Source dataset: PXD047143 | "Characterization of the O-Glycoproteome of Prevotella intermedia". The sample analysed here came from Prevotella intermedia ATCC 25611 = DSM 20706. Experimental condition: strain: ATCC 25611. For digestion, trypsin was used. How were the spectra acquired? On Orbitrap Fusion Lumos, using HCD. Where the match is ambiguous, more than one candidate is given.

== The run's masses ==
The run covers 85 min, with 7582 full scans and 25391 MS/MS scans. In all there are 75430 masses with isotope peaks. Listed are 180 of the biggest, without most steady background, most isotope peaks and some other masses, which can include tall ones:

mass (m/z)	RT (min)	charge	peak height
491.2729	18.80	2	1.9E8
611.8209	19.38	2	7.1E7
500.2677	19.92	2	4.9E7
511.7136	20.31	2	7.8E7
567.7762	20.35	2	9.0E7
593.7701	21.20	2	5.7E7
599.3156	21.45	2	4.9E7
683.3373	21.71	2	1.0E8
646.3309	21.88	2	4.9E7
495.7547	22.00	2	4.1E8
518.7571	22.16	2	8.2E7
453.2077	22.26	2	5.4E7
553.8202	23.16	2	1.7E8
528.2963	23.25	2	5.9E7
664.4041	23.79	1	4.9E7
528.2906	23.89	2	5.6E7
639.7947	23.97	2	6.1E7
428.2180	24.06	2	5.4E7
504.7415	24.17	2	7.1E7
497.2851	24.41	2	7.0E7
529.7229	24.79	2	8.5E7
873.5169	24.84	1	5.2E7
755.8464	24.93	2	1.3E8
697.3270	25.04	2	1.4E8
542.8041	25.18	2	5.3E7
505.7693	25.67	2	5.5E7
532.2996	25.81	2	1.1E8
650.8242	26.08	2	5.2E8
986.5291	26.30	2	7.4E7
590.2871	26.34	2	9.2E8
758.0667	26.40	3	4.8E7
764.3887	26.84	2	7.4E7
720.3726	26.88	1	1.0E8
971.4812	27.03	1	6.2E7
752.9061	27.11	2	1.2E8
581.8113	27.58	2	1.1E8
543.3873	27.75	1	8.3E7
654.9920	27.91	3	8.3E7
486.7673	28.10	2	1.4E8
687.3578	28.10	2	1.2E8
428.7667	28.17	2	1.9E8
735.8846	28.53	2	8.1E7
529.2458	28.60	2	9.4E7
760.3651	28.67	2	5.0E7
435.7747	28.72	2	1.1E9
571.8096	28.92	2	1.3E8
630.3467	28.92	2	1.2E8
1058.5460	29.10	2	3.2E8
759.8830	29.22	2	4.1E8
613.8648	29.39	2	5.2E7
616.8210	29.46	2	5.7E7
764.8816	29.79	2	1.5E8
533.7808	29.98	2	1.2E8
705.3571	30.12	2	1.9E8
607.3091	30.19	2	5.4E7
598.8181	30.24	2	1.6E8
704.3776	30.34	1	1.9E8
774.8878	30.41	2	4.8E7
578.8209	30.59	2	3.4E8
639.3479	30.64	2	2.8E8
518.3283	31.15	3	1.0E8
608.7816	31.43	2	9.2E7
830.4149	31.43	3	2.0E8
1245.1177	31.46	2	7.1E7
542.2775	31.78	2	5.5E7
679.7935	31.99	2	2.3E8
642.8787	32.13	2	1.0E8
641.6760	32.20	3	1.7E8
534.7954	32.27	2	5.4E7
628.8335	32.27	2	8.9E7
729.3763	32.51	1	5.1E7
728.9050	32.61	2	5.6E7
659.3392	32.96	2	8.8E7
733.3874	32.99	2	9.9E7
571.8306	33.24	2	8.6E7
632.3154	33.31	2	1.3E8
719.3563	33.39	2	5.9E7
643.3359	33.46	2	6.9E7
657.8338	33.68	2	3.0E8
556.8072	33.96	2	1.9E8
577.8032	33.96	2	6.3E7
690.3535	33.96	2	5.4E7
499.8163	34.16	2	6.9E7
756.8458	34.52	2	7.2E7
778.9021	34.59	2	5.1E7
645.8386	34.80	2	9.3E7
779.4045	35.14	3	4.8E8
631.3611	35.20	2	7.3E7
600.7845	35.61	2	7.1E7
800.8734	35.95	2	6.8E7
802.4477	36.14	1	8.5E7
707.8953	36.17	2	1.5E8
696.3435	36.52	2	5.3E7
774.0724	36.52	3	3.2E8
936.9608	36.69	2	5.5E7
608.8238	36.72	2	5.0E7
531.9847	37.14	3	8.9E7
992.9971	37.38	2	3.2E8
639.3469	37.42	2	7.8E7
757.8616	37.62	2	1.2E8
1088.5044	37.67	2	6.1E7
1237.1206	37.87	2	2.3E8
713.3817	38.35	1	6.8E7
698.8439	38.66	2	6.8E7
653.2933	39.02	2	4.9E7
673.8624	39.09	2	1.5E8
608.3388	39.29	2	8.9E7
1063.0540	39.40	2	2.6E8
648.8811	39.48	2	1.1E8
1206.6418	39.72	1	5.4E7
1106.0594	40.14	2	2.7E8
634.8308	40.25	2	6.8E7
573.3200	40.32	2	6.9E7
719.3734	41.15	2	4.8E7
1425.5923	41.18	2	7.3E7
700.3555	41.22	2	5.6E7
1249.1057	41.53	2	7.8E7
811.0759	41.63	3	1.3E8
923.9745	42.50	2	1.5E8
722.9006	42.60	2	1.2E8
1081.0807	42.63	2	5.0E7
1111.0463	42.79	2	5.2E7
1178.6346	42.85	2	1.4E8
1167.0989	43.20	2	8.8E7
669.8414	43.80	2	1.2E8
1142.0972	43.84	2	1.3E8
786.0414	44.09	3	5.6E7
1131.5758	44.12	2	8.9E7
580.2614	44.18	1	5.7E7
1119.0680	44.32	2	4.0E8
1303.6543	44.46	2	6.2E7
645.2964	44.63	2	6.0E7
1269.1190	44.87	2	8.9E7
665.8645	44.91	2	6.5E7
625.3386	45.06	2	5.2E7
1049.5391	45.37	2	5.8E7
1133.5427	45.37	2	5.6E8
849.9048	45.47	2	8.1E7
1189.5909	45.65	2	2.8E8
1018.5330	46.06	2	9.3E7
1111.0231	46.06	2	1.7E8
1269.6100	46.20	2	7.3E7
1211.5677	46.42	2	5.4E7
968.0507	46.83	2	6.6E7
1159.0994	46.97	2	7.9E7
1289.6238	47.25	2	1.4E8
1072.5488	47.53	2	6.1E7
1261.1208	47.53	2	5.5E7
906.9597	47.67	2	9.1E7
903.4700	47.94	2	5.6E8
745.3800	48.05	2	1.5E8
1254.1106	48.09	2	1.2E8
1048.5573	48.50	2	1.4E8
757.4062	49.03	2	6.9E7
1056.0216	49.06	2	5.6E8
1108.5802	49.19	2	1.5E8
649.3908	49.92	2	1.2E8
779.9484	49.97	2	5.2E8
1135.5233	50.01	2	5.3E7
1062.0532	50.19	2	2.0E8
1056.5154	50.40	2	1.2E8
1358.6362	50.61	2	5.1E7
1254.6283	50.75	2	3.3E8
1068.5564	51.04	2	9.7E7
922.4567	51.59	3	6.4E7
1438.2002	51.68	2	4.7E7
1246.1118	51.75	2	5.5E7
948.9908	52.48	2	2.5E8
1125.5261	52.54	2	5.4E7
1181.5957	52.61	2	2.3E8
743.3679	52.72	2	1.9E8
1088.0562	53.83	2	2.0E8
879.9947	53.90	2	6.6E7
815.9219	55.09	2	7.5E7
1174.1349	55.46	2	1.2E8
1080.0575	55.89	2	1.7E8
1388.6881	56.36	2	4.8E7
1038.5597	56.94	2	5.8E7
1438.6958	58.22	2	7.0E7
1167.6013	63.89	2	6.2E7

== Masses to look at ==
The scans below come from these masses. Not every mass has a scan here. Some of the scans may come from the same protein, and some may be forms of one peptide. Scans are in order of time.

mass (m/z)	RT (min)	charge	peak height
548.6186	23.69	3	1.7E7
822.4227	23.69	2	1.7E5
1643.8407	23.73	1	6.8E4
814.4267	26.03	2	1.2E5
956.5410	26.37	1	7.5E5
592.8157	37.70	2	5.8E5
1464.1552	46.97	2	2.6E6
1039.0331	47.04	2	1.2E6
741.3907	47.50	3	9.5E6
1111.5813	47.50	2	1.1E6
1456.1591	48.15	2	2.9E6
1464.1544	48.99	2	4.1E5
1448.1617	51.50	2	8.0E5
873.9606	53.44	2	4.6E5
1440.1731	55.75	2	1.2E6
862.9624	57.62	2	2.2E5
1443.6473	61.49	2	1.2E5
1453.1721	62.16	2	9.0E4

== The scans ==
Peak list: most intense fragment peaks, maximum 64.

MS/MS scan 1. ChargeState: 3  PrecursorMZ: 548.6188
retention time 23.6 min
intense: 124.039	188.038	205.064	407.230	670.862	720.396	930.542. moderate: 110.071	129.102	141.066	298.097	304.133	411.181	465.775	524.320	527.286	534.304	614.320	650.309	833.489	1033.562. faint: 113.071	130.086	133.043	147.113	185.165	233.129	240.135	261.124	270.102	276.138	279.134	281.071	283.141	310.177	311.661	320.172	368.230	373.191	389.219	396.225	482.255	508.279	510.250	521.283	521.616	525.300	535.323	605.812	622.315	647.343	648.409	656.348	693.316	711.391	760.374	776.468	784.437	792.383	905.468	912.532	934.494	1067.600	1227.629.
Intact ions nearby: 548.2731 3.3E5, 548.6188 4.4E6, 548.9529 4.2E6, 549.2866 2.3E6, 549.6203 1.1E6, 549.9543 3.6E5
Peak assignments:
y(1)	147.113
y(2)	310.177
y(3)	407.230
y(4)	535.323
y(5)	648.409
y(6)	776.468
y(7)	833.489
y(8)	930.542
y(8)++	465.775
y(9)	1067.600
y(9)++	534.304
y(10)	1227.629
y(10)++	614.320
y(11)++	670.862
y(12)++	720.396
b(2)	205.064
b(3)	304.133
y(1)-H2O	129.102
y(1)-NH3	130.086
y(3)-H2O	389.219
y(10)-NH3++	605.812
b(2)-CH4SO	141.066
b(3)-CH4SO	240.135
b(6)-CH4SO	650.309
a(3)	276.138
p-CH4SO+++	527.286
internal-PY-CO	233.129
internal-PY	261.124
internal-C[Carbamidomethyl]H-CO	270.102
internal-PGQ	283.141
internal-C[Carbamidomethyl]H	298.097
internal-VLC[Carbamidomethyl]	373.191
internal-PGQI	396.225
internal-LC[Carbamidomethyl]H	411.181
internal-VLC[Carbamidomethyl]H	510.250
internal-PGQIK	524.320
imm H	110.071
imm C(cam)	133.043
Likeliest peptide: GM[Oxidation]VLC[Carbamidomethyl]HPGQIKPYK (firm, 99%)
Protein: Elongation factor Tu (tuf, A0A2A6EK37)

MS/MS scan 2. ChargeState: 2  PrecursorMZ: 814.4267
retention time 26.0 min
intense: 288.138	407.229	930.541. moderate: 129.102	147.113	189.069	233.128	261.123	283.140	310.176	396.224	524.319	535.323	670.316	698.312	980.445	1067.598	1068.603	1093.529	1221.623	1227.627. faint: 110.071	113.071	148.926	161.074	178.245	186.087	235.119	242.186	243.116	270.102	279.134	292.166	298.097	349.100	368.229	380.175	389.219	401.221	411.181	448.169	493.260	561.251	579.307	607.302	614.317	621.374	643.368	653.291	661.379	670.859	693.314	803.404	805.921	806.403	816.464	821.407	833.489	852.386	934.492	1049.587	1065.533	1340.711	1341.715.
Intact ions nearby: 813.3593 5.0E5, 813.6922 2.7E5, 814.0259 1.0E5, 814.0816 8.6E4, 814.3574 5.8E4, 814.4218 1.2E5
Against scan 1, this peptide measures about 16.00 Da lighter. Shared peaks include that scan's y(3), y(4), y(7), y(8), y(9), y(10), y(10)++ and y(11)++. Moved by the same mass: scan 1's b(2) to 189.069, b(3) to 288.138.
Peak assignments:
y(1)	147.113
y(2)	310.176
y(3)	407.229
y(4)	535.323
y(7)	833.489
y(8)	930.541
y(9)	1067.598
y(10)	1227.627
y(10)++	614.317
y(11)	1340.711
y(11)++	670.859
b(2)	189.069
b(3)	288.138
b(4)	401.221
b(5)	561.251
b(6)	698.312
b(8)	852.386
b(9)	980.445
b(10)	1093.529
b(11)	1221.623
y(1)-H2O	129.102
y(2)-H2O	292.166
y(3)-H2O	389.219
y(7)-NH3	816.464
a(2)	161.074
a(6)	670.316
a(10)	1065.533
internal-GQ	186.087
internal-PY-CO	233.128
internal-HP	235.119
internal-IK	242.186
internal-PY	261.123
internal-C[Carbamidomethyl]H-CO	270.102
internal-PGQ	283.140
internal-C[Carbamidomethyl]H	298.097
internal-PGQI	396.224
internal-LC[Carbamidomethyl]H	411.181
internal-PGQIK	524.319
internal-PGQIKP	621.374
imm H	110.071
y(9) isotope	1068.603
y(11) isotope	1341.715
Likeliest peptide: GMVLC[Carbamidomethyl]HPGQIKPYK (firm, 99%)
Protein: Elongation factor Tu (tuf, A0A2A6EK37)

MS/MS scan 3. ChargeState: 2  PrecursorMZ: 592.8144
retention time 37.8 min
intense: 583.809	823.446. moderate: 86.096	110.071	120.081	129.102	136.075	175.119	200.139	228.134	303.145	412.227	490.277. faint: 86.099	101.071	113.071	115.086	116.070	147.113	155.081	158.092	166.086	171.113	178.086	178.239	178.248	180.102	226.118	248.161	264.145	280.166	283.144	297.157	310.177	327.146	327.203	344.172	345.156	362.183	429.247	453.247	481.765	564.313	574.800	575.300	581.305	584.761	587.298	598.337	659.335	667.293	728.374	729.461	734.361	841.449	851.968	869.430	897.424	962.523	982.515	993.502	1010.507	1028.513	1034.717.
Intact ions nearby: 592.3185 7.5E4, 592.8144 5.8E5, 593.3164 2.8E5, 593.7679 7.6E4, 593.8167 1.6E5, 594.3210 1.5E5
Peak assignments:
y(1)	175.119
y(4)	598.337
y(6)	823.446
y(6)++	412.227
y(7)++	490.277
b(2)	362.183
b(4)	587.298
b(5)	734.361
b(6)	897.424
b(7)	1010.507
y(1)-NH3	158.092
y(4)-NH3	581.305
y(7)-NH3	962.523
y(7)-NH3++	481.765
b(2)-H2O	344.172
b(2)-NH3	345.156
a(1)	178.086
a(6)	869.430
a(7)	982.515
p-H2O++	583.809
internal-PQ	226.118
imm L/I	86.096
imm Q	101.071
imm F	120.081
imm Y	136.075
Likeliest peptide: [Acetyl]-YRPQFYLR (fair, 80%)
Protein: Elongation factor Tu (tuf, A0A2A6EK37), if the peptide is right

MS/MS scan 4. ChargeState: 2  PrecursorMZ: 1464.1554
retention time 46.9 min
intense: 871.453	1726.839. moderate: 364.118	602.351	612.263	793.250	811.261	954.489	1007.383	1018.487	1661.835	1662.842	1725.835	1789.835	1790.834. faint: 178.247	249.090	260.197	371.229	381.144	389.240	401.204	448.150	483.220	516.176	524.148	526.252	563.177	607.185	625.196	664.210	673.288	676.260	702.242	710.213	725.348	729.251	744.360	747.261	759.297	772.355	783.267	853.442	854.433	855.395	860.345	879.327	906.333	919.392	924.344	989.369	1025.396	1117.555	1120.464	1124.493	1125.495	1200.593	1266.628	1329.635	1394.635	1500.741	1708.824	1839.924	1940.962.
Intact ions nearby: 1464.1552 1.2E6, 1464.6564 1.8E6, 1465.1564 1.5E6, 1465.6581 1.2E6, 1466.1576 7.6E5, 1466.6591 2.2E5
Peak assignments:
y(2)	260.197
y(3)	389.240
y(5)	602.351
y(8)	871.453
y(16)	1789.835
b(2)	249.090
b(3)	364.118
b(4)	524.148
b(5)	625.196
b(7)	811.261
b(8)	924.344
b(9)	1025.396
y(3)-H2O	371.229
y(8)-H2O	853.442
y(8)-NH3	854.433
b(5)-H2O	607.185
b(6)-H2O	664.210
b(7)-CH4SO	747.261
b(7)-H2O	793.250
b(8)-CH4SO	860.345
b(8)-H2O	906.333
b(9)-H2O	1007.383
b(10)-H2O	1120.464
a(7)	783.267
internal-TGEI	401.204
internal-C[Carbamidomethyl]TGE	448.150
internal-PGDNV	483.220
internal-PEGIE	526.252
internal-PGDNVE	612.263
y(16) isotope	1790.834
Likeliest peptide: TM[Oxidation]DC[Carbamidomethyl]TGEITLPEGIEM[Dioxidation]VMPGDNVEIK (speculative, 25%) or TM[Oxidation]DC[Carbamidomethyl]TGEITLPEGIEMVM[Dioxidation]PGDNVEIK (speculative, 10%)
Protein: Elongation factor Tu (tuf, A0A2A6EK37), if the peptide is right

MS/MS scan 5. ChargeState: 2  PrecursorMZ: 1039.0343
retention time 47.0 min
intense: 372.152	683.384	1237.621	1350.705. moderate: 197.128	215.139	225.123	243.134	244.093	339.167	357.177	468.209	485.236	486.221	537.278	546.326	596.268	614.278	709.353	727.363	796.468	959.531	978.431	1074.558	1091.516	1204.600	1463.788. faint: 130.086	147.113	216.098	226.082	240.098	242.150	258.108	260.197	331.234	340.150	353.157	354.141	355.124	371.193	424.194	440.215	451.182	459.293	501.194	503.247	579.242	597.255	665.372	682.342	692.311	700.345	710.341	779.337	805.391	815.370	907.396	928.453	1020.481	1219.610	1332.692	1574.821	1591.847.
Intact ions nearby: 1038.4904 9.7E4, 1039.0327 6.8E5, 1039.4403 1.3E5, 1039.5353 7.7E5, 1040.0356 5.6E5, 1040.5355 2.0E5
Peak assignments:
y(1)	147.113
y(2)	260.197
y(3)	331.234
y(5)	459.293
y(6)	546.326
y(7)	683.384
y(8)	796.468
y(9)	959.531
y(10)	1074.558
y(11)	1237.621
y(12)	1350.705
y(13)	1463.788
y(14)	1591.847
b(2)	243.134
b(3)	357.177
b(4)	486.221
b(5)	614.278
b(6)	727.363
y(1)-NH3	130.086
y(7)-H2O	665.372
y(11)-H2O	1219.610
y(12)-H2O	1332.692
y(14)-NH3	1574.821
b(2)-H2O	225.123
b(3)-H2O	339.167
b(3)-NH3	340.150
b(4)-H2O	468.209
b(5)-H2O	596.268
b(5)-NH3	597.255
b(6)-H2O	709.353
b(6)-NH3	710.341
a(2)	215.139
internal-SGA	216.098
internal-NE-H2O	226.082
internal-EQ-H2O	240.098
internal-QI	242.150
internal-NE	244.093
internal-EQ	258.108
internal-HSGA	353.157
internal-NEQ-H2O	354.141
internal-EQI	371.193
internal-NEQ	372.152
internal-INEQ	485.236
Likeliest peptide: EINEQIIYDYIHSGAAIK (firm, 99%)
Protein: UDP-glucose 4-epimerase (galE, A0A2D3LLG2)

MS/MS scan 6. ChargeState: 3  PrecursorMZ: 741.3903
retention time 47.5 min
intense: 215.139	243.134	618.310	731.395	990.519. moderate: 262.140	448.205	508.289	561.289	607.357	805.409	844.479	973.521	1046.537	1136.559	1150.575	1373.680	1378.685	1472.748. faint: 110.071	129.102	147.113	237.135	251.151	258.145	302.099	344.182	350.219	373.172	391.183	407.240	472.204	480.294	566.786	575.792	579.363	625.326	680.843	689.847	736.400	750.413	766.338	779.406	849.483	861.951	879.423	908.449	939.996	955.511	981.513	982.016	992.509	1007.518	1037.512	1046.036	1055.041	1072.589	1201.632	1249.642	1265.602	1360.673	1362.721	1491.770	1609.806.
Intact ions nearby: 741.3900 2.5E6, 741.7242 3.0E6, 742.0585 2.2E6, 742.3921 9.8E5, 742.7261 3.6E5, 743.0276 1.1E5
Peak assignments:
y(1)	147.113
y(2)	262.140
y(3)	391.183
y(4)	448.205
y(5)	561.289
y(6)	618.310
y(7)	731.395
y(8)	844.479
y(9)	973.521
y(10)	1072.589
y(11)	1201.632
y(13)	1373.680
y(14)	1472.748
y(15)	1609.806
y(15)++	805.409
y(16)++	861.951
y(18)++	939.996
y(19)++	990.519
y(20)++	1055.041
b(2)	243.134
b(3)	344.182
b(7)	750.413
b(8)	849.483
b(11)	1150.575
b(11)++	575.792
b(12)	1249.642
b(12)++	625.326
b(13)	1378.685
b(13)++	689.847
b(14)	1491.770
y(1)-H2O	129.102
y(3)-H2O	373.172
y(9)-H2O	955.511
y(19)-H2O++	981.513
y(20)-H2O++	1046.036
y(20)-NH3++	1046.537
b(11)-H2O++	566.786
b(13)-H2O	1360.673
b(13)-H2O++	680.843
a(2)	215.139
internal-HV	237.135
internal-IH	251.151
internal-TGV	258.145
internal-GDE	302.099
internal-VIH	350.219
internal-GVIH	407.240
imm H	110.071
y(19)-H2O++ isotope	982.016
Likeliest peptide: IETGVIHVGDEVELLGLGEDK (firm, 99%)
Protein: Elongation factor Tu (tuf, A0A2A6EK37)

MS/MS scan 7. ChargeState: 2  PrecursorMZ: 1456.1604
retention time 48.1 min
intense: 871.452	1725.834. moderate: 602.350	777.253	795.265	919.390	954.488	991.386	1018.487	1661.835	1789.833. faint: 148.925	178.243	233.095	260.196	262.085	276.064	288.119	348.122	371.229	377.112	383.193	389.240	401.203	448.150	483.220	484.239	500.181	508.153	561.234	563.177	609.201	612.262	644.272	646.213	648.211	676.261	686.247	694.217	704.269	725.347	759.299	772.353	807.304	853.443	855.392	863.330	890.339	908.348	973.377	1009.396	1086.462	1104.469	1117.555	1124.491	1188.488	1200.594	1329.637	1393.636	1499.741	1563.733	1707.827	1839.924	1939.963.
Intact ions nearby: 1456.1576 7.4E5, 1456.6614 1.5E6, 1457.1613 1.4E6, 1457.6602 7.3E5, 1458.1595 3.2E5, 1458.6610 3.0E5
Peak assignments:
y(2)	260.196
y(3)	389.240
y(5)	602.350
y(8)	871.452
y(9)	1018.487
y(10)	1117.555
y(12)	1393.636
y(14)	1563.733
y(16)	1789.833
b(2)	233.095
b(3)	348.122
b(4)	508.153
b(5)	609.201
b(7)	795.265
b(8)	908.348
b(9)	1009.396
y(3)-H2O	371.229
y(8)-H2O	853.443
y(9)-CH4SO	954.488
y(11)-CH4SO	1200.594
y(12)-CH4SO	1329.637
y(14)-CH4SO	1499.741
y(16)-CH4SO	1725.834
y(18)-CH4SO	1939.963
b(6)-H2O	648.211
b(7)-H2O	777.253
b(8)-H2O	890.339
b(9)-H2O	991.386
b(10)-H2O	1104.469
internal-C[Carbamidomethyl]T	262.085
internal-DC[Carbamidomethyl]	276.064
internal-TGE	288.119
internal-DC[Carbamidomethyl]T	377.112
internal-TGEI	401.203
internal-C[Carbamidomethyl]TGE	448.150
internal-PGDNV	483.220
internal-PGDNVE	612.262
Likeliest peptide: TMDC[Carbamidomethyl]TGEITLPEGIEM[Oxidation]VM[Oxidation]PGDNVEIK (firm, 99%)
Protein: Elongation factor Tu (tuf, A0A2A6EK37)

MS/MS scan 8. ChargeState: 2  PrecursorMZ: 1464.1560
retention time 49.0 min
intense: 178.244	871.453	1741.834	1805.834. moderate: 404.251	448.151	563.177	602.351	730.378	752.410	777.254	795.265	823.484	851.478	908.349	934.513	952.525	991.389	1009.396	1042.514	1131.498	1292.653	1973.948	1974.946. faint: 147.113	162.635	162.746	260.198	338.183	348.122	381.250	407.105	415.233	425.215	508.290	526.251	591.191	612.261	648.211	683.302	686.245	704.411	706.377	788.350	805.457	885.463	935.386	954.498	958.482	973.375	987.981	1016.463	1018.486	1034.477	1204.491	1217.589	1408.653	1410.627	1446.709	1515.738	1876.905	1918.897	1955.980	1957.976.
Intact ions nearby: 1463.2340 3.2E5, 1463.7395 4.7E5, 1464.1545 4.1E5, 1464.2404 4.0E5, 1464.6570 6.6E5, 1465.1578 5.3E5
Peak assignments:
y(1)	147.113
y(2)	260.198
y(5)	602.351
y(8)	871.453
y(9)	1018.486
y(16)	1805.834
b(3)	348.122
b(7)	795.265
b(8)	908.349
b(9)	1009.396
y(14)-CH4SO	1515.738
y(16)-CH4SO	1741.834
b(5)-H2O	591.191
b(6)-H2O	648.211
b(7)-H2O	777.254
b(9)-H2O	991.389
internal-MDC[Carbamidomethyl]	407.105
internal-C[Carbamidomethyl]TGE	448.151
internal-PEGIE	526.251
internal-PGDNVE	612.261
Likeliest peptide: TMDC[Carbamidomethyl]TGEITLPEGIEM[Dioxidation]VM[Oxidation]PGDNVEIK (tentative, 40%)
Protein: Elongation factor Tu (tuf, A0A2A6EK37), if the peptide is right

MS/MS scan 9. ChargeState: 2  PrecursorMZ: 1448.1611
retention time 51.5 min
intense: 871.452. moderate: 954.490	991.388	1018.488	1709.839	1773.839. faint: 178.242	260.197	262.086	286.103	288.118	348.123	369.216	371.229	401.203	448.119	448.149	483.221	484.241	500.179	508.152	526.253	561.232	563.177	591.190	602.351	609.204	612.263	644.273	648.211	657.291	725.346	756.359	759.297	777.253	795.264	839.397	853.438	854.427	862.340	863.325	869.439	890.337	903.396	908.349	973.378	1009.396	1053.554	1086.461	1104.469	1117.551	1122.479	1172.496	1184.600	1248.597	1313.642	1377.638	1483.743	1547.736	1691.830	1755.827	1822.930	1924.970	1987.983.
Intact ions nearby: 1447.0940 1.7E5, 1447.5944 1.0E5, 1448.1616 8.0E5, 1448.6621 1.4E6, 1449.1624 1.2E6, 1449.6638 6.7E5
Against scan 7, the neutral mass is about 16.00 Da lighter. Shared peaks include that scan's b(7), b(8), b(9), y(2), y(5), y(8), y(9) and y(10). Shifted by that mass: that scan's y(12) to 1377.638, y(14) to 1547.736, y(16) to 1773.839.
Peak assignments:
y(2)	260.197
y(5)	602.351
y(8)	871.452
y(9)	1018.488
y(10)	1117.551
y(11)	1248.597
y(12)	1377.638
y(14)	1547.736
y(16)	1773.839
y(18)	1987.983
b(3)	348.123
b(4)	508.152
b(5)	609.204
b(7)	795.264
b(8)	908.349
b(9)	1009.396
b(10)	1122.479
y(3)-H2O	371.229
y(8)-H2O	853.438
y(8)-NH3	854.427
y(9)-CH4SO	954.490
y(10)-CH4SO	1053.554
y(11)-CH4SO	1184.600
y(12)-CH4SO	1313.642
y(14)-CH4SO	1483.743
y(16)-CH4SO	1709.839
y(16)-H2O	1755.827
y(17)-CH4SO	1822.930
b(5)-H2O	591.190
b(6)-H2O	648.211
b(7)-H2O	777.253
b(8)-H2O	890.337
b(9)-H2O	991.388
b(10)-H2O	1104.469
internal-C[Carbamidomethyl]T	262.086
internal-TGE	288.118
internal-TGEI	401.203
internal-C[Carbamidomethyl]TGE	448.149
internal-PGDNV	483.221
internal-PEGIE	526.253
internal-PGDNVE	612.263
internal-PEGIEM	657.291
Likeliest peptide: TMDC[Carbamidomethyl]TGEITLPEGIEMVM[Oxidation]PGDNVEIK (firm, 99%)
Protein: Elongation factor Tu (tuf, A0A2A6EK37)

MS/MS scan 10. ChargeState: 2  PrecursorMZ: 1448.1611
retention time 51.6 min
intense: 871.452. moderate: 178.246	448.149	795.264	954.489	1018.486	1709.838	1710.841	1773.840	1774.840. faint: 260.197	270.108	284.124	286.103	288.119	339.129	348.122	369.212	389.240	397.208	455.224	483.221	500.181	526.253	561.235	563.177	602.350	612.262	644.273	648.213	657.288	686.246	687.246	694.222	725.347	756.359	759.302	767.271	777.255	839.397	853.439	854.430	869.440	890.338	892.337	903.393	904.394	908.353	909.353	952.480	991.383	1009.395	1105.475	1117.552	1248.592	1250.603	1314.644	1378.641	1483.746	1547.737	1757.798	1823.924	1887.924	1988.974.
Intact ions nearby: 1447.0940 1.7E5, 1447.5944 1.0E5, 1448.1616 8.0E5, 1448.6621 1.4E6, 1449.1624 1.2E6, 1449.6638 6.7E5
Same precursor as scan 9 and at about the same time. Shared peaks include scan 9's y(2), y(5), y(8), y(9), y(10), y(11), y(14) and y(16).
Peak assignments:
y(2)	260.197
y(3)	389.240
y(5)	602.350
y(8)	871.452
y(9)	1018.486
y(10)	1117.552
y(11)	1248.592
y(14)	1547.737
y(16)	1773.840
b(3)	348.122
b(7)	795.264
b(8)	908.353
b(9)	1009.395
y(8)-H2O	853.439
y(8)-NH3	854.430
y(9)-CH4SO	954.489
y(14)-CH4SO	1483.746
y(16)-CH4SO	1709.838
b(6)-H2O	648.213
b(7)-H2O	777.255
b(8)-H2O	890.338
b(9)-H2O	991.383
a(7)	767.271
internal-PGD	270.108
internal-PEG	284.124
internal-TGE	288.119
internal-LPEG	397.208
internal-C[Carbamidomethyl]TGE	448.149
internal-PGDNV	483.221
internal-PEGIE	526.253
internal-PGDNVE	612.262
internal-PEGIEM	657.288
b(8) isotope	909.353
y(16)-CH4SO isotope	1710.841
y(16) isotope	1774.840
Likeliest peptide: TMDC[Carbamidomethyl]TGEITLPEGIEMVM[Oxidation]PGDNVEIK (firm, 99%)
Protein: Elongation factor Tu (tuf, A0A2A6EK37)

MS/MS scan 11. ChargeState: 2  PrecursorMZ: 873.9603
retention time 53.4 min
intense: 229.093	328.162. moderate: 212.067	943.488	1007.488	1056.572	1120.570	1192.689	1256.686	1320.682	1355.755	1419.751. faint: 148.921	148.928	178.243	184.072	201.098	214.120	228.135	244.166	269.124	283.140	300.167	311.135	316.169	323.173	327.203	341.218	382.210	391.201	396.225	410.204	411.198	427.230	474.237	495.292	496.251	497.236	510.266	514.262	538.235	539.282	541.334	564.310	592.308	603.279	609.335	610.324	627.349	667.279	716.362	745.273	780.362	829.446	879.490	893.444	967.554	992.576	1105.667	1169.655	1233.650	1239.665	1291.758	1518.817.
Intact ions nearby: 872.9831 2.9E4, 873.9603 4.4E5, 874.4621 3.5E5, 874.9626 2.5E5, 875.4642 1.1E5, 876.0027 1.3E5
Peak assignments:
y(2)	244.166
y(3)	391.201
y(4)	538.235
y(5)	667.279
y(6)	780.362
y(7)	893.444
y(8)	1007.488
y(9)	1120.570
y(10)	1233.650
y(11)	1320.682
y(12)	1419.751
y(13)	1518.817
b(2)	229.093
b(3)	328.162
b(4)	427.230
b(5)	514.262
b(6)	627.349
b(9)	967.554
y(3)-CH4SO	327.203
y(4)-CH4SO	474.237
y(5)-CH4SO	603.279
y(6)-CH4SO	716.362
y(7)-CH4SO	829.446
y(8)-CH4SO	943.488
y(9)-CH4SO	1056.572
y(10)-CH4SO	1169.655
y(11)-CH4SO	1256.686
y(12)-CH4SO	1355.755
b(2)-NH3	212.067
b(3)-NH3	311.135
b(4)-NH3	410.204
b(5)-H2O	496.251
b(5)-NH3	497.236
b(6)-H2O	609.335
b(6)-NH3	610.324
a(2)	201.098
a(3)	300.167
internal-NV	214.120
internal-IN	228.135
internal-LIN	341.218
Likeliest peptide: NNVVSLINLLEM[Oxidation]M[Oxidation]PK (firm, 99%)
Protein: UDP-glucose 4-epimerase (galE, A0A2D3LLG2)

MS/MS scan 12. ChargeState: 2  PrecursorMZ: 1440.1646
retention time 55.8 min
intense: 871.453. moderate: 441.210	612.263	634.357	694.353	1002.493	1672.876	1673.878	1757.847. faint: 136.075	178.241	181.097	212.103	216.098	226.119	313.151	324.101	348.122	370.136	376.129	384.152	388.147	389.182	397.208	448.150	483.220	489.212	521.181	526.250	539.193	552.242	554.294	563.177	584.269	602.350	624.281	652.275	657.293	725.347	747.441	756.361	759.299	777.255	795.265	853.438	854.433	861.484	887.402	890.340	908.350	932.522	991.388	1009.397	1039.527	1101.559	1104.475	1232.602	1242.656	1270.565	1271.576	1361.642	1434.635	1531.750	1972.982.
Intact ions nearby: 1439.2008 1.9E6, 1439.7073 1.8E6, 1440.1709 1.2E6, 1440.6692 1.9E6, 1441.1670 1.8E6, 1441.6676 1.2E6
Compared with scan 9, this peptide measures about 15.99 Da lighter. Shared peaks include that scan's b(3), b(7), b(8), b(9), y(5) and y(8). Shifted by that mass: scan 9's y(9) to 1002.493, y(10) to 1101.559, y(11) to 1232.602, y(12) to 1361.642, y(14) to 1531.750.
Peak assignments:
y(5)	602.350
y(8)	871.453
y(9)	1002.493
y(10)	1101.559
y(11)	1232.602
y(12)	1361.642
y(14)	1531.750
y(16)	1757.847
b(3)	348.122
b(7)	795.265
b(8)	908.350
b(9)	1009.397
y(8)-H2O	853.438
y(8)-NH3	854.433
b(7)-H2O	777.255
b(8)-H2O	890.340
b(9)-H2O	991.388
b(10)-H2O	1104.475
internal-PGDN	384.152
internal-LPEG	397.208
internal-C[Carbamidomethyl]TGE	448.150
internal-PGDNV	483.220
internal-PEGIE	526.250
internal-PGDNVE	612.263
internal-PEGIEM	657.293
Likeliest peptide: TMDC[Carbamidomethyl]TGEITLPEGIEMVMPGDNVEIK (good, 90%)
Protein: Elongation factor Tu (tuf, A0A2A6EK37)

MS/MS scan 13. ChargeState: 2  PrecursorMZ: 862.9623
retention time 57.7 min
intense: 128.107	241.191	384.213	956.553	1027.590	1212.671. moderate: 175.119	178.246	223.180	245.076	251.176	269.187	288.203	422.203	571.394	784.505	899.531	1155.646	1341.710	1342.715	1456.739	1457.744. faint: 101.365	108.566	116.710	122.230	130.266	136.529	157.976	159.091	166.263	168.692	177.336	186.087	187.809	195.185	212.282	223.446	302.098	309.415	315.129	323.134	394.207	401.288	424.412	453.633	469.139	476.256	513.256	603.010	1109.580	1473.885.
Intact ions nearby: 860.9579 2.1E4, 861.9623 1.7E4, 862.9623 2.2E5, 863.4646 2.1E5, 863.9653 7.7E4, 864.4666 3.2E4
Peak assignments:
y(1)	175.119
y(2)	288.203
y(3)	401.288
y(5)	571.394
y(7)	784.505
y(8)	899.531
y(9)	956.553
y(10)	1027.590
y(11)	1155.646
y(12)	1212.671
y(13)	1341.710
y(14)	1456.739
b(2)	269.187
b(3)	384.213
b(4)	513.256
b(2)-H2O	251.176
a(1)	128.107
a(2)	241.191
internal-GQ	186.087
internal-DE	245.076
internal-DEG	302.098
internal-EGQ	315.129
y(13) isotope	1342.715
y(14) isotope	1457.744
Likeliest peptide: [Acetyl]-LLDEGQAGDNVGLLLR (fair, 75%)
Protein: Elongation factor Tu (tuf, A0A2A6EK37), if the peptide is right

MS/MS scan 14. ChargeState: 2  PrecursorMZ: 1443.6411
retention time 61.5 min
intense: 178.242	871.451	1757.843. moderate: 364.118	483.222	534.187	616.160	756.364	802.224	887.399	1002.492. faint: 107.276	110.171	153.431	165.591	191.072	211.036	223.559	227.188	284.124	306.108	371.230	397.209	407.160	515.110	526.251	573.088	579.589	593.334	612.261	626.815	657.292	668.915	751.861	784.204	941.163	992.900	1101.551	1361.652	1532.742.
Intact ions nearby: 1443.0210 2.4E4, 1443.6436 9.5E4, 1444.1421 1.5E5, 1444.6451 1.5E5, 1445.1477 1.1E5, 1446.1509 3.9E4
Peak assignments:
y(8)	871.451
y(9)	1002.492
y(10)	1101.551
y(12)	1361.652
y(16)	1757.843
b(3)	364.118
b(4)	515.110
b(5)	616.160
b(7)	802.224
y(3)-H2O	371.230
b(7)-H2O	784.204
internal-PEG	284.124
internal-LPEG	397.209
internal-PGDNV	483.222
internal-PEGIE	526.251
internal-PGDNVE	612.261
internal-PEGIEM	657.292
Likeliest peptide: TM[Oxidation]DC[Trioxidation]TGEITLPEGIEMVMPGDNVEIK (tentative, 40%)
Protein: Elongation factor Tu (tuf, A0A2A6EK37), if the peptide is right

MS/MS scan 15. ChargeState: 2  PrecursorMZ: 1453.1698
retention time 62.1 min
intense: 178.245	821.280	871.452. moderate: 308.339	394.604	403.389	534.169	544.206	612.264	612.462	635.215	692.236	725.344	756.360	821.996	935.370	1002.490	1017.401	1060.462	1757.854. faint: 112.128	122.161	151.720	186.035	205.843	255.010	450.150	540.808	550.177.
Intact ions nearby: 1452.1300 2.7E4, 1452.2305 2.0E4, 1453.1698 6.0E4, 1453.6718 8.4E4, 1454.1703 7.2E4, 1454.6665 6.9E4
Peak assignments:
y(8)	871.452
y(9)	1002.490
y(16)	1757.854
b(4)	534.169
b(5)	635.215
b(6)	692.236
b(7)	821.280
b(9)-H2O	1017.401
internal-PGDNVE	612.264
Likeliest peptide: [Delta:H(2)C(2)]-TMDC[Carbamidomethyl]TGEITLPEGIEMVMPGDNVEIK (tentative, 40%)
Protein: Elongation factor Tu (tuf, A0A2A6EK37), if the peptide is right

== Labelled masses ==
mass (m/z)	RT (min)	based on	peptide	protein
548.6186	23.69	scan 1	GM[Oxidation]VLC[Carbamidomethyl]HPGQIKPYK	tuf
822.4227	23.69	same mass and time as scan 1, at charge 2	GM[Oxidation]VLC[Carbamidomethyl]HPGQIKPYK	tuf
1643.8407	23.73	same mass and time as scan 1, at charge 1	GM[Oxidation]VLC[Carbamidomethyl]HPGQIKPYK	tuf
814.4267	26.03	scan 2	GMVLC[Carbamidomethyl]HPGQIKPYK	tuf
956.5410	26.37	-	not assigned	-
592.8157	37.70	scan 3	[Acetyl]-YRPQFYLR (uncertain)	tuf, if the peptide is right
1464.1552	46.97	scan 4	TM[Oxidation]DC[Carbamidomethyl]TGEITLPEGIEM[Dioxidation]VMPGDNVEIK (only a guess)	tuf, if the peptide is right
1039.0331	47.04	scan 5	EINEQIIYDYIHSGAAIK	galE
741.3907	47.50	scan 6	IETGVIHVGDEVELLGLGEDK	tuf
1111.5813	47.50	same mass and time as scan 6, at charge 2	IETGVIHVGDEVELLGLGEDK	tuf
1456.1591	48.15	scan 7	TMDC[Carbamidomethyl]TGEITLPEGIEM[Oxidation]VM[Oxidation]PGDNVEIK	tuf
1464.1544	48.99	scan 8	TMDC[Carbamidomethyl]TGEITLPEGIEM[Dioxidation]VM[Oxidation]PGDNVEIK (only a guess)	tuf, if the peptide is right
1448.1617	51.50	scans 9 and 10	TMDC[Carbamidomethyl]TGEITLPEGIEMVM[Oxidation]PGDNVEIK	tuf
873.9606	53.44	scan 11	NNVVSLINLLEM[Oxidation]M[Oxidation]PK	galE
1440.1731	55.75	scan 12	TMDC[Carbamidomethyl]TGEITLPEGIEMVMPGDNVEIK	tuf
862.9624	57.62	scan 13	[Acetyl]-LLDEGQAGDNVGLLLR (uncertain)	tuf, if the peptide is right
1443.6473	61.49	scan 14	TM[Oxidation]DC[Trioxidation]TGEITLPEGIEMVMPGDNVEIK (only a guess)	tuf, if the peptide is right
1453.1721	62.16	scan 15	[Delta:H(2)C(2)]-TMDC[Carbamidomethyl]TGEITLPEGIEMVMPGDNVEIK (only a guess)	tuf, if the peptide is right

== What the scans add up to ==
- Scans 1, 2, 6, 7, 9, 10 and 12: 3 peptides of Elongation factor Tu (tuf, A0A2A6EK37). These scans cover residues 233-253, 291-304 and 336-361 of its 396 residues. Scans 3, 4, 8, 13, 14 and 15 may belong here too.
- Scans 5 and 11: 2 peptides of UDP-glucose 4-epimerase (galE, A0A2D3LLG2). These scans cover residues 102-116 and 159-176 of its 345 residues.